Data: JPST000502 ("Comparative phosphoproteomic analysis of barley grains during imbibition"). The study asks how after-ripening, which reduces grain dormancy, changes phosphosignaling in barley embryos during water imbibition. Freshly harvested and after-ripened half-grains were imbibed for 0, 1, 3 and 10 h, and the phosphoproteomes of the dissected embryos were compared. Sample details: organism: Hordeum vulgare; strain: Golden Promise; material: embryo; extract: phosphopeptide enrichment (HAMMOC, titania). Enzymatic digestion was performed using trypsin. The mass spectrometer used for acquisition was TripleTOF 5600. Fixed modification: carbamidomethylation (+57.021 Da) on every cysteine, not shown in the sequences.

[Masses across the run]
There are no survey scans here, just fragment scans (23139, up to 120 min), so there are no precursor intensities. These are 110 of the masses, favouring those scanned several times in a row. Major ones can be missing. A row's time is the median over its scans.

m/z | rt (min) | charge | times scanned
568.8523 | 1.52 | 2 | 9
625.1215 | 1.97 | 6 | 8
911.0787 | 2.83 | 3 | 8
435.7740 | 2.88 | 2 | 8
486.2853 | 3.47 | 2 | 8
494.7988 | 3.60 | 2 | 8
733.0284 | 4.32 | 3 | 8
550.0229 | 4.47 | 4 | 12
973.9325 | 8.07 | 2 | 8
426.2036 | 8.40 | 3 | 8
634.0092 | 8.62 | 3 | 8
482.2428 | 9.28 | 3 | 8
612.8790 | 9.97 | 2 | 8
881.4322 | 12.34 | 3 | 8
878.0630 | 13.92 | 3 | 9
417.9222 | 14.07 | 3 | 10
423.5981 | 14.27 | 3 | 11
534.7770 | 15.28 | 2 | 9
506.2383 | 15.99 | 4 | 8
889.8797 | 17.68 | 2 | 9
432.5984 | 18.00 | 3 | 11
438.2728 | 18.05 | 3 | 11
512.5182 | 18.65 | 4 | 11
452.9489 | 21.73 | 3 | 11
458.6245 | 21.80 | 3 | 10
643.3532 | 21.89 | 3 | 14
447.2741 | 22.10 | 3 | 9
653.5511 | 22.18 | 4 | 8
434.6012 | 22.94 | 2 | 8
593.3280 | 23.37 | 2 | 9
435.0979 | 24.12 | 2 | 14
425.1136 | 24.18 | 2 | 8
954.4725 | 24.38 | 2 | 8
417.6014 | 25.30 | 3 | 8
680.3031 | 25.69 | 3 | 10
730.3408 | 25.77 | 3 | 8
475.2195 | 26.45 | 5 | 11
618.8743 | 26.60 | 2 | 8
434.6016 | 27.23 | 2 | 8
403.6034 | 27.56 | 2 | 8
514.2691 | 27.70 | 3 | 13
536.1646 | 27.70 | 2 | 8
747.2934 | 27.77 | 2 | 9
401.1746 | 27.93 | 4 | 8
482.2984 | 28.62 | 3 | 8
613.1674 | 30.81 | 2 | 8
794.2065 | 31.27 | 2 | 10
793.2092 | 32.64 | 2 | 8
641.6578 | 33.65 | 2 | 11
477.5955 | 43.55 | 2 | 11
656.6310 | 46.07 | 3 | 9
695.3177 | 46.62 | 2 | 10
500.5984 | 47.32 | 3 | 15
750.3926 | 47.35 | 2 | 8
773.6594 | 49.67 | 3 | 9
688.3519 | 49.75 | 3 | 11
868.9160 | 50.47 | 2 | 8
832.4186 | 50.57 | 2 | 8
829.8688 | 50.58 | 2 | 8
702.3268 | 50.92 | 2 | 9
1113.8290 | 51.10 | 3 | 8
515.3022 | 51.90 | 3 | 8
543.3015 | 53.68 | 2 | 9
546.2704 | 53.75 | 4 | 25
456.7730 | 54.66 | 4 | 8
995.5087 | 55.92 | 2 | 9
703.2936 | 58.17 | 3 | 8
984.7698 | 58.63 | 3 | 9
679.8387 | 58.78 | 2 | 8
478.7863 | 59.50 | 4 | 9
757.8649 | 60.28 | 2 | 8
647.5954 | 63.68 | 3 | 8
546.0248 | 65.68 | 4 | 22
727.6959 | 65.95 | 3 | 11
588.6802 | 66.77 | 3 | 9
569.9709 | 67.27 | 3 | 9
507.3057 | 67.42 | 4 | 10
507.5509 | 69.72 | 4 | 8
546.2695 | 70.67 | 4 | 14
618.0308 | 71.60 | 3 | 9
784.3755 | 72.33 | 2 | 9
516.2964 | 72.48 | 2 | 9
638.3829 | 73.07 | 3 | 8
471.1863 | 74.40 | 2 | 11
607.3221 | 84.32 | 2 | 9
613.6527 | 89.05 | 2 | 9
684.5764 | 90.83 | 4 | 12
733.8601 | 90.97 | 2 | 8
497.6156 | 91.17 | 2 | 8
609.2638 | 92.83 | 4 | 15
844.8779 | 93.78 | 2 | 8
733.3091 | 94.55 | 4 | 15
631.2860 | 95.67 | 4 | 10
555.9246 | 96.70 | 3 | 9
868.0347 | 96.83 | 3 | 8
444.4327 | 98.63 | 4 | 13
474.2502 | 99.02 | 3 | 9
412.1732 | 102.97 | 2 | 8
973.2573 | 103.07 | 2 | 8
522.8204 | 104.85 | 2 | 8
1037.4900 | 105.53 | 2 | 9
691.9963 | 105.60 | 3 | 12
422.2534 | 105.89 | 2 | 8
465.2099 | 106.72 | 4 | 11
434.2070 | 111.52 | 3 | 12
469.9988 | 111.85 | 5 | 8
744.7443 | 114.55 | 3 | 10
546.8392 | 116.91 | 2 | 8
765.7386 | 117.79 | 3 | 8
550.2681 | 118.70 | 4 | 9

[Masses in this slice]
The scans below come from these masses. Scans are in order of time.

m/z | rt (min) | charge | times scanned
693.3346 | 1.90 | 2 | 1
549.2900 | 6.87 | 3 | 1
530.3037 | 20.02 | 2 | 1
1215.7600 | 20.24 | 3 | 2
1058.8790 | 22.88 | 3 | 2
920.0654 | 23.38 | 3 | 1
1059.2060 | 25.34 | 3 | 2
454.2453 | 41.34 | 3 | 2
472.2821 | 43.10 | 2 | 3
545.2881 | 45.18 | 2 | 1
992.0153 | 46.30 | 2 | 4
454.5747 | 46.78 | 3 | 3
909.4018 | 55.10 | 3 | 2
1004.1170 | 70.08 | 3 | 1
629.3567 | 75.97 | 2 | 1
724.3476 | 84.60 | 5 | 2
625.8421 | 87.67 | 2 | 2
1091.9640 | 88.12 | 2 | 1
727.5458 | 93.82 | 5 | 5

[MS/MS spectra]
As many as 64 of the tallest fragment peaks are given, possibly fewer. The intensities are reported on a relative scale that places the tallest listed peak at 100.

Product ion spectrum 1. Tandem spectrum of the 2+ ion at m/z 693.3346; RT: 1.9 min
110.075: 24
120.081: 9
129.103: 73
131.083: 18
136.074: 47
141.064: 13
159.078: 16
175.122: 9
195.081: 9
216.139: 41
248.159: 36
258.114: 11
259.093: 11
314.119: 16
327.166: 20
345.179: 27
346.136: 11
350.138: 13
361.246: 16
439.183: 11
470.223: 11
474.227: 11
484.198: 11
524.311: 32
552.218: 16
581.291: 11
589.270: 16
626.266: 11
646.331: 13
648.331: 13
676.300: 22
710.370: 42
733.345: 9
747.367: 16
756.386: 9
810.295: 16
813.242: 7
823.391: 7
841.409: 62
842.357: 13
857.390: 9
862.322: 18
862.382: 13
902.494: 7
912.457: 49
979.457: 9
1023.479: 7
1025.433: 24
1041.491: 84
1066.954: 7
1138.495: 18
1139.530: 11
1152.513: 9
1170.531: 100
What each peak is: 248.159 = y2 +TK | 361.246 = y3 +I | 524.311 = y4 +Y | 710.370 = y6 +AD | 841.409 = y7 +M | 912.457 = y8 +A | 1041.491 = y9 +E | 1170.531 = y10 +E | 345.179 = b3 +SKE | 474.227 = b4 +E | 676.300 = b6 +AM | 1025.433 = b9 +ADY | 1138.495 = b10 +I | 129.103 = y1-H2O | 823.391 = y7-H2O | 1023.479 = y9-H2O | 1152.513 = y10-H2O | 327.166 = b3-H2O | 259.093 = internal EE | 350.138 = internal ADY | 136.074 = imm(Y)
Rank 1: SKEEAMADYITK
Conf.: high

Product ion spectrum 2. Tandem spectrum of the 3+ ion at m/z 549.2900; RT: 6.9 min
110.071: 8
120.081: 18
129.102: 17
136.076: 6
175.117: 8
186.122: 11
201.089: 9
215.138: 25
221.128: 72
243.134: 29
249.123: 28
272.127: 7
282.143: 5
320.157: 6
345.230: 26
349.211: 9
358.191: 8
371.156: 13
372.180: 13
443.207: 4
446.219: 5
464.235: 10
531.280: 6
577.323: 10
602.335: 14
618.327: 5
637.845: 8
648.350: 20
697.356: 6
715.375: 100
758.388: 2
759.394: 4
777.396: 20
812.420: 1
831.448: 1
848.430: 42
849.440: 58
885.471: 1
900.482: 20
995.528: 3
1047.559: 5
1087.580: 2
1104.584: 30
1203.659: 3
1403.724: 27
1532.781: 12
What each peak is: 175.117 = y1 +R | 345.230 = y3 +VA | 531.280 = y5 +AD | 618.327 = y6 +S | 715.375 = y7 +P | 358.191 = y7(2+) | 900.482 = y9 +GK | 1047.559 = y10 +F | 1104.584 = y11 +G | 1203.659 = y12 +V | 602.335 = y12(2+) | 637.845 = y13(2+) +A | 1403.724 = y14 +E | 1532.781 = y15 +E | 243.134 = b2 +IE | 372.180 = b3 +E | 443.207 = b4 +A | 697.356 = y7-H2O | 758.388 = y15-NH3(2+) | 215.138 = a2 | 371.156 = internal PSAD | 120.081 = imm(F)
Rank 1: IEEAVGFGKPSADVAR
Conf.: high
Probably co-isolated: TFAEALDTTK (2+, m/z 548.78): 249.123 = b2 | 349.211 = y3 | 464.235 = y4 | 577.323 = y5 | 777.396 = y7

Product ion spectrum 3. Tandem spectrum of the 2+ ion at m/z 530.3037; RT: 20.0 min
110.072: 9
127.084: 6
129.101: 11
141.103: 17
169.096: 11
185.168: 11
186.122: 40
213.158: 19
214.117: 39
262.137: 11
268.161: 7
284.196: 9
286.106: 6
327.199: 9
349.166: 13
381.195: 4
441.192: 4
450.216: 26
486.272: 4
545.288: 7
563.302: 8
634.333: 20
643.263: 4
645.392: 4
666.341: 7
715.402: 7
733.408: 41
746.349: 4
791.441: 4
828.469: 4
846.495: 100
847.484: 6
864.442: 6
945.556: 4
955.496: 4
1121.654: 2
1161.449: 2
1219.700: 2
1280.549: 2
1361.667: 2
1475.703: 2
What each peak is: 262.137 = y2 +DK | 349.166 = y3 +S | 450.216 = y4 +T | 563.302 = y5 +I | 634.333 = y6 +A | 733.408 = y7 +V | 846.495 = y8 +I | 945.556 = y9 +V | 214.117 = b2 +NV | 327.199 = b3 +I | 129.101 = y1-H2O | 545.288 = y5-H2O | 715.402 = y7-H2O | 828.469 = y8-H2O | 186.122 = a2 | 213.158 = internal VI | 284.196 = internal IVA
Rank 1: NVIVAITSDK
Conf.: high

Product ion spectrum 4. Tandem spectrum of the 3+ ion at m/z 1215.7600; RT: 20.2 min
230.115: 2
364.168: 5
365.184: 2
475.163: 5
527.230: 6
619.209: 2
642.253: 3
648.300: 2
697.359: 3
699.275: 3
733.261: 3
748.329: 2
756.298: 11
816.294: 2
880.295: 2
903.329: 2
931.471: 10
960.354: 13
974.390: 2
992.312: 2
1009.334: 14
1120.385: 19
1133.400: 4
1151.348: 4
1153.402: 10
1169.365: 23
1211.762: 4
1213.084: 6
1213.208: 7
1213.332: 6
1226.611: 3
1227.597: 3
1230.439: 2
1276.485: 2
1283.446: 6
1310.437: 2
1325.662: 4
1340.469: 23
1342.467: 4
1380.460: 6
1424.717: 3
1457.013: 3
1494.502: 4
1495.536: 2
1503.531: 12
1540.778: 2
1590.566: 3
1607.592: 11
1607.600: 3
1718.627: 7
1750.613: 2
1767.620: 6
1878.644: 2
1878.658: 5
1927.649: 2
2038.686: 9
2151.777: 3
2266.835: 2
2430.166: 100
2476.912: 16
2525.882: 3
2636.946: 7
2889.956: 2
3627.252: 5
What each peak is: 364.168 = y3 +CGK | 527.230 = y4 +Y | 642.253 = y5 +D | 699.275 = y6 +G | 756.298 = y7 +G | 903.329 = y8 +M(ox) | 960.354 = y9 +G | 1120.385 = y10 +C | 1283.446 = y11 +Y | 1340.469 = y12 +G | 1503.531 = y13 +Y | 816.294 = y14(2+) +Q | 1718.627 = y15 +S | 1878.658 = y16 +C | 2038.686 = y17 +C | 2151.777 = y18 +L | 1133.400 = y19(2+) +N | 2476.912 = y21 +PN | 2636.946 = y22 +C | 1457.013 = y24(2+) +M(ox)E | 475.163 = b4 | 619.209 = b6 +GS | 733.261 = b7 +N | 880.295 = b8 +M(ox) | 1009.334 = b9 +E | 1169.365 = b10 +C | 1380.460 = b12 +PN | 1494.502 = b13 +N | 1607.592 = b14 +L | 1767.620 = b15 +C | 1927.649 = b16 +C | 2525.882 = b21 | 2889.956 = b24 +CGM(ox) | 1230.439 = y21-NH3(2+) | 992.312 = b9-NH3 | 1151.348 = b10-H2O | 1590.566 = b14-NH3 | 1750.613 = b15-NH3
Rank 1: CGEQGSNM(ox)ECPNNLCCSQYGYCGM(ox)GGDYCGK
Conf.: high

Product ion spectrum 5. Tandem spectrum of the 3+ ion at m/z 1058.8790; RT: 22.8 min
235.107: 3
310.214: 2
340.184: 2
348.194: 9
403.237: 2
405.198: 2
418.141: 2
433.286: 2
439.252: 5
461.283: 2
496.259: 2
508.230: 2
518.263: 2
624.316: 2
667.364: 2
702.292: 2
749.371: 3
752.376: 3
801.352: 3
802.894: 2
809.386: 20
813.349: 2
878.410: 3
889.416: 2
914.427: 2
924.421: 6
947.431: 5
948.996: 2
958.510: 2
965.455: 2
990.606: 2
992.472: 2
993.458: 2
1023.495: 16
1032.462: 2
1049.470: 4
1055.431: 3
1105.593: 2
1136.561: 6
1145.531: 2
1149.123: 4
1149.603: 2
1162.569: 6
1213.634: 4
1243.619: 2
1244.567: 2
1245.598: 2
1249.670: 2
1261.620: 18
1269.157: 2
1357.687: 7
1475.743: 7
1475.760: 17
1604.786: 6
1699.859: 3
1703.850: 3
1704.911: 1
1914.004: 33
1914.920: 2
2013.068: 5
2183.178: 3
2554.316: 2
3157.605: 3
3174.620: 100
What each peak is: 403.237 = y3 +IDR | 518.263 = y4 +D | 752.376 = y6 +PH | 809.386 = y7 +G | 405.198 = y7(2+) | 924.421 = y8 +D | 1023.495 = y9 +V | 1136.561 = y10 +L | 1249.670 = y11 +I | 1475.743 = y13 +PE | 1604.786 = y14 +E | 802.894 = y14(2+) | 1703.850 = y15 +V | 1914.004 = y17 +PI | 2013.068 = y18 +V | 2183.178 = y20 +GL | 1149.123 = y21(2+) +N | 1213.634 = y22(2+) +E | 2554.316 = y23 +Q | 1357.687 = y24(2+) +C | 235.107 = b2 +YA | 348.194 = b3 +I | 461.283 = b4 +I | 749.371 = b6 +CQ | 878.410 = b7 +E | 1049.470 = b9 +NG | 1162.569 = b10 +L | 1261.620 = b11 +V | 1699.859 = b15 | 948.996 = y17-NH3(2+) | 1269.157 = y23-NH3(2+) | 1032.462 = b9-NH3 | 1145.531 = b10-NH3 | 1243.619 = b11-H2O | 3174.620 = p | 310.214 = internal LVP | 418.141 = internal CQE | 667.364 = internal PEILVD
Rank 1: YAIICQENGLVPIVEPEILVDGPHDIDR
Conf.: high

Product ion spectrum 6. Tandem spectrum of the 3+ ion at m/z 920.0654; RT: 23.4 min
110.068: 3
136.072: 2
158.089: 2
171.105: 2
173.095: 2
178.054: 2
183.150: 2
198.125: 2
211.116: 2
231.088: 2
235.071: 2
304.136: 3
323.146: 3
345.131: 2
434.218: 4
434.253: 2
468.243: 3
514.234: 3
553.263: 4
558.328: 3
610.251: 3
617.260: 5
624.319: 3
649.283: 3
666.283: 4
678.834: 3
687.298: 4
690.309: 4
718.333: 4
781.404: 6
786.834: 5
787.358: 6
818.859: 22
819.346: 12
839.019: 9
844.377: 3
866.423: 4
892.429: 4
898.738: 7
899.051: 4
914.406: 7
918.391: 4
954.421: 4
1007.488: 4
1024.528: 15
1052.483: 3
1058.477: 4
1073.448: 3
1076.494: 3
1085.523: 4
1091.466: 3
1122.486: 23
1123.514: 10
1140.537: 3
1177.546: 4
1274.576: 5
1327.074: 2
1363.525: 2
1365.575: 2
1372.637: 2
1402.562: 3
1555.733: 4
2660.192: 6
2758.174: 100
What each peak is: 553.263 = y4 | 624.319 = y5 +A | 892.429 = y8 +NGP | 1140.537 = y10 +M(ox)T | 1402.562 = y12 +M(ox)D | 818.859 = y14(2+) +PH | 954.421 = y16(2+) +RD | 1052.483 = y18(2+) +PV | 1007.488 = b9 | 1122.486 = b10 +D | 158.089 = y1-NH3 | 434.218 = y3-H2O | 1123.514 = y10-NH3 | 1024.528 = b10-H3PO4 | 898.738 = p-CH4SO(3+) | 914.406 = p-NH3(3+)
Rank 1: S(ph)GVPFSPVRDPHM(ox)DM(ox)TNGPATNYR
Conf.: low
Runners-up: SGVPFS(ph)PVRDPHM(ox)DM(ox)TNGPATNYR (low)
Same sequence; the site is what is uncertain.

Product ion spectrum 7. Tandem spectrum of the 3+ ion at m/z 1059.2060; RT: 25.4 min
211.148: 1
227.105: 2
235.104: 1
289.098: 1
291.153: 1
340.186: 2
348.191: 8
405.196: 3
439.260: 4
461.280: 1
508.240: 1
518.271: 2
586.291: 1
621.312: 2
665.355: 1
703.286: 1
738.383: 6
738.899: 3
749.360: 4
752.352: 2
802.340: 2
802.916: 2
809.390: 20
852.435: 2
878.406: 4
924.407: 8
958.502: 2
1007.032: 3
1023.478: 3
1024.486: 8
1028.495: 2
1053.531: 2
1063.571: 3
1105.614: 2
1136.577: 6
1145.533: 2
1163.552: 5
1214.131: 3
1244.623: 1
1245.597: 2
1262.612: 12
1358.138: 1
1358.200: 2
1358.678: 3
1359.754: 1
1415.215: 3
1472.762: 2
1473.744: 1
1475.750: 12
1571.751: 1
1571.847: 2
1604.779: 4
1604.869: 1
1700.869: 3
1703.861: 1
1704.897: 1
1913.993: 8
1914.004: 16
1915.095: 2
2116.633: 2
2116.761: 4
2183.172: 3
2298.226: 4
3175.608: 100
Compared with scan 5, the neutral mass is about 0.98 Da heavier. The peaks in common include scan 5's y8, y9, y10, y13, y14, y15, y17 and y20. Shifted by that mass, divided by the ion's charge: scan 5's b10 to 1163.552, b11 to 1262.612, b15 to 1700.869, y22(2+) to 1214.131.
What each peak is: 809.390 = y7 | 405.196 = y7(2+) | 924.407 = y8 +D | 1023.478 = y9 +V | 1136.577 = y10 +L | 1475.750 = y13 +PEI | 738.383 = y13(2+) | 1604.779 = y14 +E | 1703.861 = y15 +V | 852.435 = y15(2+) | 1913.993 = y17 +PI | 1007.032 = y18(2+) +V | 1063.571 = y19(2+) +L | 2183.172 = y20 +G | 2298.226 = y21 +N(deam) | 1214.131 = y22(2+) +E | 235.104 = b2 +YA | 348.191 = b3 +I | 461.280 = b4 +I | 621.312 = b5 +C | 749.360 = b6 +Q | 878.406 = b7 +E | 1163.552 = b10 +N(deam)GL | 1262.612 = b11 +V | 1472.762 = b13 +PI | 1700.869 = b15 +VE | 1145.533 = b10-H2O | 1244.623 = b11-H2O | 1245.597 = b11-NH3 | 1053.531 = p-NH3(3+) | 3175.608 = p | 227.105 = internal EP | 289.098 = internal CQ | 340.186 = internal PEI | 665.355 = internal PIVEPE
Rank 1: YAIICQEN(deam)GLVPIVEPEILVDGPHDIDR
Conf.: high

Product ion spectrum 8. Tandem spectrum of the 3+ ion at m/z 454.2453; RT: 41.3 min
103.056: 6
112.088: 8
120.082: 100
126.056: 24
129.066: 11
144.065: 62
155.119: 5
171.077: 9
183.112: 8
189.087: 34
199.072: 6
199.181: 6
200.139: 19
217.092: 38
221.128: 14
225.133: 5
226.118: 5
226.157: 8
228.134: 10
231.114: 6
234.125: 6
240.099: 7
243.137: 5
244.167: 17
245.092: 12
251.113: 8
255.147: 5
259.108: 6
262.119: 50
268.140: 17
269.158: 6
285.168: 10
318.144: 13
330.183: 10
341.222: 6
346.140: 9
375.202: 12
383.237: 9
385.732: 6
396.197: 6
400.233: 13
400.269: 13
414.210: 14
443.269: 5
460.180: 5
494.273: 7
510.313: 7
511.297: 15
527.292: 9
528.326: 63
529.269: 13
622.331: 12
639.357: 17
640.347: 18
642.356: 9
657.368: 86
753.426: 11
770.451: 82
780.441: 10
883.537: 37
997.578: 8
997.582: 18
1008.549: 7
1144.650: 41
What each peak is: 244.167 = y2 +PK | 400.269 = y3 +R | 528.326 = y4 +Q | 657.368 = y5 +E | 770.451 = y6 +L | 385.732 = y6(2+) | 883.537 = y7 +L | 997.578 = y8 +N | 1144.650 = y9 +F | 226.157 = y2-H2O | 383.237 = y3-NH3 | 510.313 = y4-H2O | 511.297 = y4-NH3 | 639.357 = y5-H2O | 640.347 = y5-NH3 | 753.426 = y6-NH3 | 199.072 = b2-H2O | 346.140 = b3-H2O | 460.180 = b4-H2O | 189.087 = a2 | 200.139 = internal NL-CO | 228.134 = internal NL | 234.125 = internal FN-CO | 243.137 = internal LE | 262.119 = internal FN | 285.168 = internal QR | 341.222 = internal NLL | 375.202 = internal FNL | 396.197 = internal EQR-H2O | 414.210 = internal EQR | 527.292 = internal LEQR | 112.088 = imm(R-NH3) | 120.082 = imm(F)
Rank 1: DTFNLLEQRPK
Conf.: high

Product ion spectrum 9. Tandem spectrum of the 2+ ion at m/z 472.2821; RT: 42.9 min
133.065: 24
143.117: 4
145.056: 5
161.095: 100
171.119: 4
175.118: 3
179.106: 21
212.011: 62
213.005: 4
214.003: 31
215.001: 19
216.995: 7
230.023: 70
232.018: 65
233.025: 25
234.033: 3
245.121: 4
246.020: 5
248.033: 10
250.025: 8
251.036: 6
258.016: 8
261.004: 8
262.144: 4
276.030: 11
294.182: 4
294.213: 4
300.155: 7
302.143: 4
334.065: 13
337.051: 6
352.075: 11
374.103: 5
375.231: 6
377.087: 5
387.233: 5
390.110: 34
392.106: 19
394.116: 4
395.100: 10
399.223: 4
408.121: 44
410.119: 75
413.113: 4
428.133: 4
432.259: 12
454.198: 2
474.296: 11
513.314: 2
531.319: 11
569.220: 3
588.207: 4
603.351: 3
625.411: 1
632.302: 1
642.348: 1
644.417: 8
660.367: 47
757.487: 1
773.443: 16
What each peak is: 175.118 = y1 +R | 262.144 = y2 +S | 375.231 = y3 +I | 474.296 = y4 +V | 603.351 = y5 +E | 660.367 = y6 +G | 773.443 = y7 +I | 387.233 = y7(2+) | 245.121 = y2-NH3 | 642.348 = y6-H2O | 143.117 = a2
Rank 1: GLIGEVISR
Conf.: fairly high

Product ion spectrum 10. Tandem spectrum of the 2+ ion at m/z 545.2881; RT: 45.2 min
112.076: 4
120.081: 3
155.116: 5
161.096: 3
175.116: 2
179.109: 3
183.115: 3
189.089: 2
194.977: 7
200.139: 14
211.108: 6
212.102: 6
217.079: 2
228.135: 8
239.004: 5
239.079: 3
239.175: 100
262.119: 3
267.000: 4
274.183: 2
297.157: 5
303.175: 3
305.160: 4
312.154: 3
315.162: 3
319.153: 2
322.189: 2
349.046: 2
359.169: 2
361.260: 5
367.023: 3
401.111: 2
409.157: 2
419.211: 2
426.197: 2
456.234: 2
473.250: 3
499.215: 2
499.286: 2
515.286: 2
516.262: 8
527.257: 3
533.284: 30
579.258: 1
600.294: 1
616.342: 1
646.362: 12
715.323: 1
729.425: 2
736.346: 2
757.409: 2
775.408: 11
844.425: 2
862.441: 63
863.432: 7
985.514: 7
What each peak is: 175.116 = y1 +R | 322.189 = y2 +F | 533.284 = y4 +PN | 646.362 = y5 +I | 775.408 = y6 +E | 862.441 = y7 +S | 228.135 = b2 +NL | 315.162 = b3 +S | 305.160 = y2-NH3 | 419.211 = y3-NH3 | 516.262 = y4-NH3 | 757.409 = y6-H2O | 844.425 = y7-H2O | 211.108 = b2-NH3 | 297.157 = b3-H2O | 426.197 = b4-H2O | 200.139 = a2 | 212.102 = internal PN | 262.119 = internal NF | 359.169 = internal PNF | 120.081 = imm(F)
Rank 1: NLSEIPNFR
Conf.: high

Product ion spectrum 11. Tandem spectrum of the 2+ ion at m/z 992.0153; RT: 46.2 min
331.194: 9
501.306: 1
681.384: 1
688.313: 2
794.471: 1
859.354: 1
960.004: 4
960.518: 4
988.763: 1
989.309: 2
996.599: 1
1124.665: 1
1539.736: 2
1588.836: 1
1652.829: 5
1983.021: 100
What each peak is: 331.194 = y3 +PSK | 501.306 = y5 +GI | 1124.665 = y11 | 859.354 = b9 | 1539.736 = b16 | 1652.829 = b17 +I | 1983.021 = p
Rank 1: (pyro)-QQTSGM(ox)GGIKPDLVAGIPSK
Conf.: low

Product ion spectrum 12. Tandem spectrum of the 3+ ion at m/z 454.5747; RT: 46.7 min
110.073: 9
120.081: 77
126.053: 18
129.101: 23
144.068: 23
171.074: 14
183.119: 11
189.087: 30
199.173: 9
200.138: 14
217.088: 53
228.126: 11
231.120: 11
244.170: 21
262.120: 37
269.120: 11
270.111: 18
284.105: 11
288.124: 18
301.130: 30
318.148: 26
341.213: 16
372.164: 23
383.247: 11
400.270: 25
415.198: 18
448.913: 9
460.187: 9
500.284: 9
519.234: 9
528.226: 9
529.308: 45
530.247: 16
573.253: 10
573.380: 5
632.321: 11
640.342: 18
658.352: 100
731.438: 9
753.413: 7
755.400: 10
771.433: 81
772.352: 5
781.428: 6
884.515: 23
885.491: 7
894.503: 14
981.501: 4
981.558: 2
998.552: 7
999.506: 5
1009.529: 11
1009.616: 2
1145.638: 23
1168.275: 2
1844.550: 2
Relative to scan 8, the neutral mass is about 0.99 Da heavier. Shared peaks include scan 8's y2 and y3. Shifted by that mass: scan 8's y4 to 529.308, y5 to 658.352, y6 to 771.433, y7 to 884.515, y8 to 998.552.
What each peak is: 244.170 = y2 +PK | 400.270 = y3 +R | 529.308 = y4 +Q(deam) | 658.352 = y5 +E | 771.433 = y6 +L | 884.515 = y7 +L | 998.552 = y8 +N | 1145.638 = y9 +F | 129.101 = y1-H2O | 383.247 = y3-NH3 | 640.342 = y5-H2O | 753.413 = y6-H2O | 460.187 = b4-H2O | 189.087 = a2 | 262.120 = internal FN | 120.081 = imm(F)
Rank 1: DTFNLLEQ(deam)RPK
Conf.: high

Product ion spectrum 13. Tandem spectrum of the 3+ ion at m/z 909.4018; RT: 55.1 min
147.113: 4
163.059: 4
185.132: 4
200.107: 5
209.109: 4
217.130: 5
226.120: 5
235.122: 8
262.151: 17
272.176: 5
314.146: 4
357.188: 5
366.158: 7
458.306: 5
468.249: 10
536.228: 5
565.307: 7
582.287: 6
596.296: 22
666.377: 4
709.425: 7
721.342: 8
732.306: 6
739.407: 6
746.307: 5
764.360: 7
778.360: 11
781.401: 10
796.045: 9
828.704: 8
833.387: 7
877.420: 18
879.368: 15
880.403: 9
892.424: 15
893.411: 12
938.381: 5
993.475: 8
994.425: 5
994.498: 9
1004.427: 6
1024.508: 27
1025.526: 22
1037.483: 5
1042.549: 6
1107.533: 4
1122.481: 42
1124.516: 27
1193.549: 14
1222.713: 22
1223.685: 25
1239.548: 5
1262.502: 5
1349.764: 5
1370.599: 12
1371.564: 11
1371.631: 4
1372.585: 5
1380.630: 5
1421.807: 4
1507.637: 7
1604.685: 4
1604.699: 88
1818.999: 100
What each peak is: 892.424 = y8 | 993.475 = y9 +T | 1124.516 = y10 +M | 1239.548 = y11 +D | 1370.599 = y12 +M | 1507.637 = y13 +H | 1604.699 = y14 +P | 1122.481 = b10 | 1193.549 = y21-NH3(2+) | 226.120 = b3-H3PO4 | 1024.508 = b10-H3PO4 | 994.425 = b18-H2O(2+) | 366.158 = internal PHM | 565.307 = internal PVRDP
Rank 1: S(ph)GVPFSPVRDPHMDMTNGPATNYR
Conf.: fairly high

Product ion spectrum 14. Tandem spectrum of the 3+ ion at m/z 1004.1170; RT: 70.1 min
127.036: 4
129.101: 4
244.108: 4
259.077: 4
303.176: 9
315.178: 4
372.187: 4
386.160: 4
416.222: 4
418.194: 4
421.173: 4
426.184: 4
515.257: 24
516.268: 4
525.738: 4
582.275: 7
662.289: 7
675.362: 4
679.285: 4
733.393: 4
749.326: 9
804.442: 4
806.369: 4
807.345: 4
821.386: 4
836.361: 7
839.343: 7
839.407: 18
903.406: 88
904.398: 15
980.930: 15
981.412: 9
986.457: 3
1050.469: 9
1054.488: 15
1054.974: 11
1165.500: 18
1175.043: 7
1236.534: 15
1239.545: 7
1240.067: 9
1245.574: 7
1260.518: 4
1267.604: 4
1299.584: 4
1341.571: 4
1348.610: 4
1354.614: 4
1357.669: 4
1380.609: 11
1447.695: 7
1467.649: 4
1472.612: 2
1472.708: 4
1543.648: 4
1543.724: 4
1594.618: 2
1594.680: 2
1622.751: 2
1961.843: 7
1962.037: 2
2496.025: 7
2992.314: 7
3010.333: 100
What each peak is: 303.176 = y2 +QR | 515.257 = y4 +PD | 662.289 = y5 +M(ox) | 749.326 = y6 +S | 903.406 = y8 +PG | 1050.469 = y9 +F | 525.738 = y9(2+) | 1165.500 = y10 +D | 1236.534 = y11 +A | 1380.609 = y13 +GS | 1467.649 = y14 +S | 1348.610 = y25(2+) | 416.222 = b4 | 1357.669 = b12 | 1472.708 = b13 +D | 1543.724 = b14 +A | 980.930 = b19(2+) | 1054.488 = b20(2+) +F | 1175.043 = b23(2+) +PGS | 1354.614 = b26(2+) +M(ox)PD | 839.407 = y8-CH4SO | 1299.584 = y25-H3PO4(2+) | 1239.545 = b24-H2O(2+) | 3010.333 = p | 421.173 = internal SADF
Rank 1: SVQTSQS(ph)PIHVLDASGSADFPGSM(ox)PDQR
Conf.: medium
Runners-up: SVQTS(ph)QSPIHVLDASGSADFPGSM(ox)PDQR (very low)
Same sequence; the site is what is uncertain.

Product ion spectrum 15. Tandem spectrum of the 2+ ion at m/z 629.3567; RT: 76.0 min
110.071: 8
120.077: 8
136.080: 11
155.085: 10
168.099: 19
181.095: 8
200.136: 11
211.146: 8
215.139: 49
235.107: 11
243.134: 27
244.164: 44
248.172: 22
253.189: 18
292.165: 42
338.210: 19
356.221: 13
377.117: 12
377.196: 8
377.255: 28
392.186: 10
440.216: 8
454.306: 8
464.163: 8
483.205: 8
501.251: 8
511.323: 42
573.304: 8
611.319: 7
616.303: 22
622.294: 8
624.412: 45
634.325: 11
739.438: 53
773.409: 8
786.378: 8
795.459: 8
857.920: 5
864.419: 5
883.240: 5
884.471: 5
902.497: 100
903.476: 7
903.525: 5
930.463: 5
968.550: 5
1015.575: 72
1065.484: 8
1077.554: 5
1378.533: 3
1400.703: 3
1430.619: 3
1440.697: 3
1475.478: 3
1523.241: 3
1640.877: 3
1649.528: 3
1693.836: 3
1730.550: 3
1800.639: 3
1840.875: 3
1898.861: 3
What each peak is: 244.164 = y2 +PK | 454.306 = y4 +PL | 511.323 = y5 +G | 624.412 = y6 +I | 739.438 = y7 +D | 902.497 = y8 +Y | 1015.575 = y9 +I | 243.134 = b2 +EI | 356.221 = b3 +I | 884.471 = y8-H2O | 338.210 = b3-H2O | 616.303 = b5-H2O | 215.139 = a2 | 211.146 = internal PL
Rank 1: EIIYDIGPLPK
Conf.: high

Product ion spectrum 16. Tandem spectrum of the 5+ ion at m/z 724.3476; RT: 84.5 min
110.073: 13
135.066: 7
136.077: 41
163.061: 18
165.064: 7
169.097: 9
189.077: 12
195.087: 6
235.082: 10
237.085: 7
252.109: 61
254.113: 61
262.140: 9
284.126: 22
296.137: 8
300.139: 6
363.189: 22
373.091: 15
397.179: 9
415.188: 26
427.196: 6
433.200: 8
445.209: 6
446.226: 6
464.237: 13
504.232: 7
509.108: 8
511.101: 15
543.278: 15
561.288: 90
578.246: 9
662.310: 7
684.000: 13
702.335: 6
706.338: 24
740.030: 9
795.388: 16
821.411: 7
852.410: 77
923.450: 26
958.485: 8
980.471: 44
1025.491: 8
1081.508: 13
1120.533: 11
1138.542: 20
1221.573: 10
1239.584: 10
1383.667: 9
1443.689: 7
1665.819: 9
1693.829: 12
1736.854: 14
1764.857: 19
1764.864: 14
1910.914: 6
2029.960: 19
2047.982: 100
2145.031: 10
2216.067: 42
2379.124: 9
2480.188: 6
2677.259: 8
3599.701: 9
What each peak is: 262.140 = y2 +DK | 363.189 = y3 +T | 464.237 = y4 +T | 561.288 = y5 +P | 795.388 = y7 +AY | 852.410 = y8 +G | 923.450 = y9 +A | 980.471 = y10 +G | 1081.508 = y11 +T | 1138.542 = y12 +G | 1239.584 = y13 +T | 195.087 = b2 +HG | 296.137 = b3 +T | 504.232 = b5 +AH | 662.310 = b7 +TG | 1383.667 = b13 | 1693.829 = b17 | 1764.857 = b18 +A | 2047.982 = b21 +PAD | 2145.031 = b22 +P | 2216.067 = b23 +A | 2379.124 = b24 +Y | 2480.188 = b25 +T | 446.226 = y4-H2O | 543.278 = y5-H2O | 706.338 = y6-H2O | 1120.533 = y12-H2O | 1221.573 = y13-H2O | 1025.491 = y22-NH3(2+) | 2029.960 = b21-H2O | 2677.259 = b28-H2O | 1665.819 = a17 | 1736.854 = a18 | 169.097 = internal PA | 284.126 = internal PAD | 110.073 = imm(H) | 136.077 = imm(Y)
Rank 1: HGTAHTGPHGHHRPAAAAPADPAYTGTGAGAYPTTDK
Conf.: high

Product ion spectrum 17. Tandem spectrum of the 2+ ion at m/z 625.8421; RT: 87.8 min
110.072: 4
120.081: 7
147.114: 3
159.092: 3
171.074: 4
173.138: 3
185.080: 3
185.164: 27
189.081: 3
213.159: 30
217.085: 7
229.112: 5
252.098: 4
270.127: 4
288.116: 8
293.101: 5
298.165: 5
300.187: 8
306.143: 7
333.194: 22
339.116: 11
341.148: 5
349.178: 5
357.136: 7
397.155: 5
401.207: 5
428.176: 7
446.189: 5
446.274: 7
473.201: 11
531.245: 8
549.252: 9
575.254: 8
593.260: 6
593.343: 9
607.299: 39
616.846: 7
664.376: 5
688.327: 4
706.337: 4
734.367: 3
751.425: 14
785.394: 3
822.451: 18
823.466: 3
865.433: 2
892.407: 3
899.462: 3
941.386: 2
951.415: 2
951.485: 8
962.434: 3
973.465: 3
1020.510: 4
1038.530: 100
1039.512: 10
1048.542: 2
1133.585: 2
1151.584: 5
What each peak is: 147.114 = y1 +K | 333.194 = y2 +W | 446.274 = y3 +I | 593.343 = y4 +F | 664.376 = y5 +A | 751.425 = y6 +S | 822.451 = y7 +A | 951.485 = y8 +E | 1038.530 = y9 +S | 213.159 = b2 +VL | 300.187 = b3 +S | 1020.510 = y9-H2O | 1133.585 = y10-H2O | 185.164 = a2 | 616.846 = p-H2O(2+) | 288.116 = internal SEA | 306.143 = internal SAF | 120.081 = imm(F) | 159.092 = imm(W)
Rank 1: VLSEASAFIWK
Conf.: high

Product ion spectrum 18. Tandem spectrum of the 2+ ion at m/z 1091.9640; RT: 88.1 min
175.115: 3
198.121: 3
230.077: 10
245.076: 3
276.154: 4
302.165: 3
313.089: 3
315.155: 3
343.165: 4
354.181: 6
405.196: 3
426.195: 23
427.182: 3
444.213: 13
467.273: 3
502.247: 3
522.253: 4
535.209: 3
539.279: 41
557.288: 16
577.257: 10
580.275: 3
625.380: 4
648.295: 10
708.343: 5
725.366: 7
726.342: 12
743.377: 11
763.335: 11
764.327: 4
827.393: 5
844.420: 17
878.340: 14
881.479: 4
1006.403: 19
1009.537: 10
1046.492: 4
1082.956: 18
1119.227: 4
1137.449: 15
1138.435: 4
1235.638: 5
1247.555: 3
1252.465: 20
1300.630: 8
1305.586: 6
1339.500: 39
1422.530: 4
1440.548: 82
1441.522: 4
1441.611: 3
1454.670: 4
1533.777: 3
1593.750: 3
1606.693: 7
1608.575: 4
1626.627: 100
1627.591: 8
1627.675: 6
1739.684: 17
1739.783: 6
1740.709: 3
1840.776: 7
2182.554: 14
What each peak is: 577.257 = y5 | 648.295 = y6 +A | 763.335 = y7 +D | 878.340 = y8 +D | 1006.403 = y9 +Q | 1137.449 = y10 +M | 1252.465 = y11 +D | 1339.500 = y12 +S | 1440.548 = y13 +T | 1626.627 = y14 +W | 1739.684 = y15 +L | 1840.776 = y16 +T | 230.077 = b2 +DN | 343.165 = b3 +L | 444.213 = b4 +T | 557.288 = b5 +L | 743.377 = b6 +W | 844.420 = b7 +T | 1046.492 = b9 +SD | 1305.586 = b11 +MQ | 1606.693 = b14 +DDA | 1422.530 = y13-H2O | 426.195 = b4-H2O | 427.182 = b4-NH3 | 539.279 = b5-H2O | 725.366 = b6-H2O | 726.342 = b6-NH3 | 827.393 = b7-NH3 | 1082.956 = p-H2O(2+) | 245.076 = internal DE
Rank 1: DNLTLWTSDMQDDAGDETR
Conf.: high

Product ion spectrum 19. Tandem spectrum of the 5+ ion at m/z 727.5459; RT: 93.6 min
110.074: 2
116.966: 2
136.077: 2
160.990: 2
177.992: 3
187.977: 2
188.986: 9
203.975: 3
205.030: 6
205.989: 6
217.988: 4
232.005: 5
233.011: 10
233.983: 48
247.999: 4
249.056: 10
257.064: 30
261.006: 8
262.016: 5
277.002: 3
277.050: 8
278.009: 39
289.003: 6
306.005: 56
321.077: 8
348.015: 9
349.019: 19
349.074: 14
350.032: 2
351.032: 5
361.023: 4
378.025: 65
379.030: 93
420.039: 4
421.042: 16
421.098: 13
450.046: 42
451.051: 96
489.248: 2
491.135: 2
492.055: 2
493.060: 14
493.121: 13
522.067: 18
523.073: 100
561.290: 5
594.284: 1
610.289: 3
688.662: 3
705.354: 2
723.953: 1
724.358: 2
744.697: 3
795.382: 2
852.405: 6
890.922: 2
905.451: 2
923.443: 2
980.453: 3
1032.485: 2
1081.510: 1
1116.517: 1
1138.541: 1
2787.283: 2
What each peak is: no assignments
Rank 1: not identified

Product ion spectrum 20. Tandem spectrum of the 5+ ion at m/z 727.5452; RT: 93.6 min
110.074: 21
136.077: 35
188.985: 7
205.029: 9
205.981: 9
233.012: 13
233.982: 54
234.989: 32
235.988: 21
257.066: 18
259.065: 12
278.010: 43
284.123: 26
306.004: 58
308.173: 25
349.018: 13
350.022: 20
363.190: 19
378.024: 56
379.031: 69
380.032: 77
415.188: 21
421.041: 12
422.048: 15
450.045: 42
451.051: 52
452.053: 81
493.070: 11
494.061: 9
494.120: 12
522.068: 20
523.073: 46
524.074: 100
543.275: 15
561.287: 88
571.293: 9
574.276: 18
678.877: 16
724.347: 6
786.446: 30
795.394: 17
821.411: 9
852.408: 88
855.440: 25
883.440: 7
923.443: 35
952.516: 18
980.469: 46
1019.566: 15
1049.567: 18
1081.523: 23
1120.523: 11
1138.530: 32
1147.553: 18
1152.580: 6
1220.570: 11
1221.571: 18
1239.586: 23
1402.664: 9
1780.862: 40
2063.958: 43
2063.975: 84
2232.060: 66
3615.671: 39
What each peak is: no assignments
Rank 1: not identified

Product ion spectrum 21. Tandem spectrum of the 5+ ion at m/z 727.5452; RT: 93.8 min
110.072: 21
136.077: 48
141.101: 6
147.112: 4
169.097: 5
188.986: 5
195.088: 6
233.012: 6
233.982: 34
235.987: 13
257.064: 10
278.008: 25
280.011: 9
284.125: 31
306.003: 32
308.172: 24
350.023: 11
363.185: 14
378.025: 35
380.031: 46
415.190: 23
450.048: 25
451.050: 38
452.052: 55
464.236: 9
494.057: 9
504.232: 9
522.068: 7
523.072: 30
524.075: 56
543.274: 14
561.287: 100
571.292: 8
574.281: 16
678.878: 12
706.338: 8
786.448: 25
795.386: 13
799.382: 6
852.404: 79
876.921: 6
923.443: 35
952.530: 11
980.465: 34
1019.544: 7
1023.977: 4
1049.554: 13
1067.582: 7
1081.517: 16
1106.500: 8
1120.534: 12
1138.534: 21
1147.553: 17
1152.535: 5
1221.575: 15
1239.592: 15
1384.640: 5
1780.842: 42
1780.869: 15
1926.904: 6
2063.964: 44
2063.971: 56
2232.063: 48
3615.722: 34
What each peak is: 147.112 = y1 +K | 363.185 = y3 +TD | 464.236 = y4 +T | 561.287 = y5 +P | 795.386 = y7 +AY | 852.404 = y8 +G | 923.443 = y9 +A | 980.465 = y10 +G | 1081.517 = y11 +T | 1138.534 = y12 +G | 1239.592 = y13 +T | 195.088 = b2 +HG | 504.232 = b5 +TAH | 1106.500 = b11 | 415.190 = b12(3+) +H | 1780.842 = b18 | 2063.964 = b21 +PAD | 2232.063 = b23 +PA | 543.274 = y5-H2O | 706.338 = y6-H2O | 1120.534 = y12-H2O | 1221.575 = y13-H2O | 1384.640 = y14-H2O | 1023.977 = b21-NH3(2+) | 141.101 = internal PA-CO | 169.097 = internal PA | 284.125 = internal PAD | 110.072 = imm(H) | 136.077 = imm(Y)
Rank 1: HGTAHTGPHGH(ox)HRPAAAAPADPAYTGTGAGAYPTTDK
Conf.: very low
Runners-up: HGTAHTGPH(ox)GHHRPAAAAPADPAYTGTGAGAYPTTDK (very low); HGTAHTGP(ox)HGHHRPAAAAPADPAYTGTGAGAYPTTDK (very low); HGTAHTGPHGHH(ox)RPAAAAPADPAYTGTGAGAYPTTDK (very low)
Same sequence; the site is what is uncertain.

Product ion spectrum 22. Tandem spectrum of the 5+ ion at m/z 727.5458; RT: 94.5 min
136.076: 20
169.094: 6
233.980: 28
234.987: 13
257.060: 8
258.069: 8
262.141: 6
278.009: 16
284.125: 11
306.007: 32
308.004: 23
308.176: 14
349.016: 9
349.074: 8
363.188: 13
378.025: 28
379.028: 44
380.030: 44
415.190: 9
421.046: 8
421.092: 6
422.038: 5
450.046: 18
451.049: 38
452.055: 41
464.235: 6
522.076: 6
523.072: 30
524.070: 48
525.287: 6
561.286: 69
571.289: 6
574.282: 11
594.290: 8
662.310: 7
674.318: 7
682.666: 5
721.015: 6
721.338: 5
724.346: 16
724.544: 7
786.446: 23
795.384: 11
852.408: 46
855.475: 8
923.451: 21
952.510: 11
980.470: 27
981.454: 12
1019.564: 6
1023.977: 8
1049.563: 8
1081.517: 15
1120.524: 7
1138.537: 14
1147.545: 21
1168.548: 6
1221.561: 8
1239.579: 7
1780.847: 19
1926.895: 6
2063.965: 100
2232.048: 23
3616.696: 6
What each peak is: 262.141 = y2 +DK | 363.188 = y3 +T | 464.235 = y4 +T | 561.286 = y5 +P | 724.346 = y6 +Y | 795.384 = y7 +A | 852.408 = y8 +G | 923.451 = y9 +A | 980.470 = y10 +G | 1081.517 = y11 +T | 1138.537 = y12 +G | 1239.579 = y13 +T | 662.310 = b7 | 415.190 = b12(3+) | 1780.847 = b18 | 594.290 = b18(3+) | 2063.965 = b21 +PAD | 721.015 = b22(3+) +P | 2232.048 = b23 +A | 1120.524 = y12-H2O | 1221.561 = y13-H2O | 1023.977 = b21-NH3(2+) | 284.125 = internal PAD | 136.076 = imm(Y)
Rank 1: HGTAHTGPHGH(ox)HRPAAAAPADPAYTGTGAGAYPTTDK
Conf.: very low
Runners-up: HGTAHTGPHGHH(ox)RPAAAAPADPAYTGTGAGAYPTTDK (very low); HGTAHTGPH(ox)GHHRPAAAAPADPAYTGTGAGAYPTTDK (very low); HGTAHTGPHGHHRP(ox)AAAAPADPAYTGTGAGAYPTTDK (very low)
Same sequence; the site is what is uncertain.

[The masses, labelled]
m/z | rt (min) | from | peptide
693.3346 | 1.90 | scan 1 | SKEEAMADYITK
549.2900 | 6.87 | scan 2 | IEEAVGFGKPSADVAR
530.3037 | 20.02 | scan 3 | NVIVAITSDK
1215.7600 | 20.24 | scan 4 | CGEQGSNM(ox)ECPNNLCCSQYGYCGM(ox)GGDYCGK
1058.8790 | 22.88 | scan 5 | YAIICQENGLVPIVEPEILVDGPHDIDR
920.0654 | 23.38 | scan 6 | S(ph)GVPFSPVRDPHM(ox)DM(ox)TNGPATNYR (site uncertain)
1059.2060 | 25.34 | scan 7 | YAIICQEN(deam)GLVPIVEPEILVDGPHDIDR
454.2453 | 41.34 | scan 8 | DTFNLLEQRPK
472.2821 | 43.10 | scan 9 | GLIGEVISR
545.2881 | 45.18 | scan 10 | NLSEIPNFR
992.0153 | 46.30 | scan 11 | (pyro)-QQTSGM(ox)GGIKPDLVAGIPSK (uncertain)
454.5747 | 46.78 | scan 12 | DTFNLLEQ(deam)RPK
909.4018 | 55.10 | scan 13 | S(ph)GVPFSPVRDPHMDMTNGPATNYR
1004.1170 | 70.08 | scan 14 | SVQTSQS(ph)PIHVLDASGSADFPGSM(ox)PDQR (site uncertain)
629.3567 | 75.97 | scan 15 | EIIYDIGPLPK
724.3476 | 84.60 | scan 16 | HGTAHTGPHGHHRPAAAAPADPAYTGTGAGAYPTTDK
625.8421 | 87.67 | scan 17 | VLSEASAFIWK
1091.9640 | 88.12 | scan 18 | DNLTLWTSDMQDDAGDETR
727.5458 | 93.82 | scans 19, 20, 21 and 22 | HGTAHTGPHGH(ox)HRPAAAAPADPAYTGTGAGAYPTTDK (only a guess)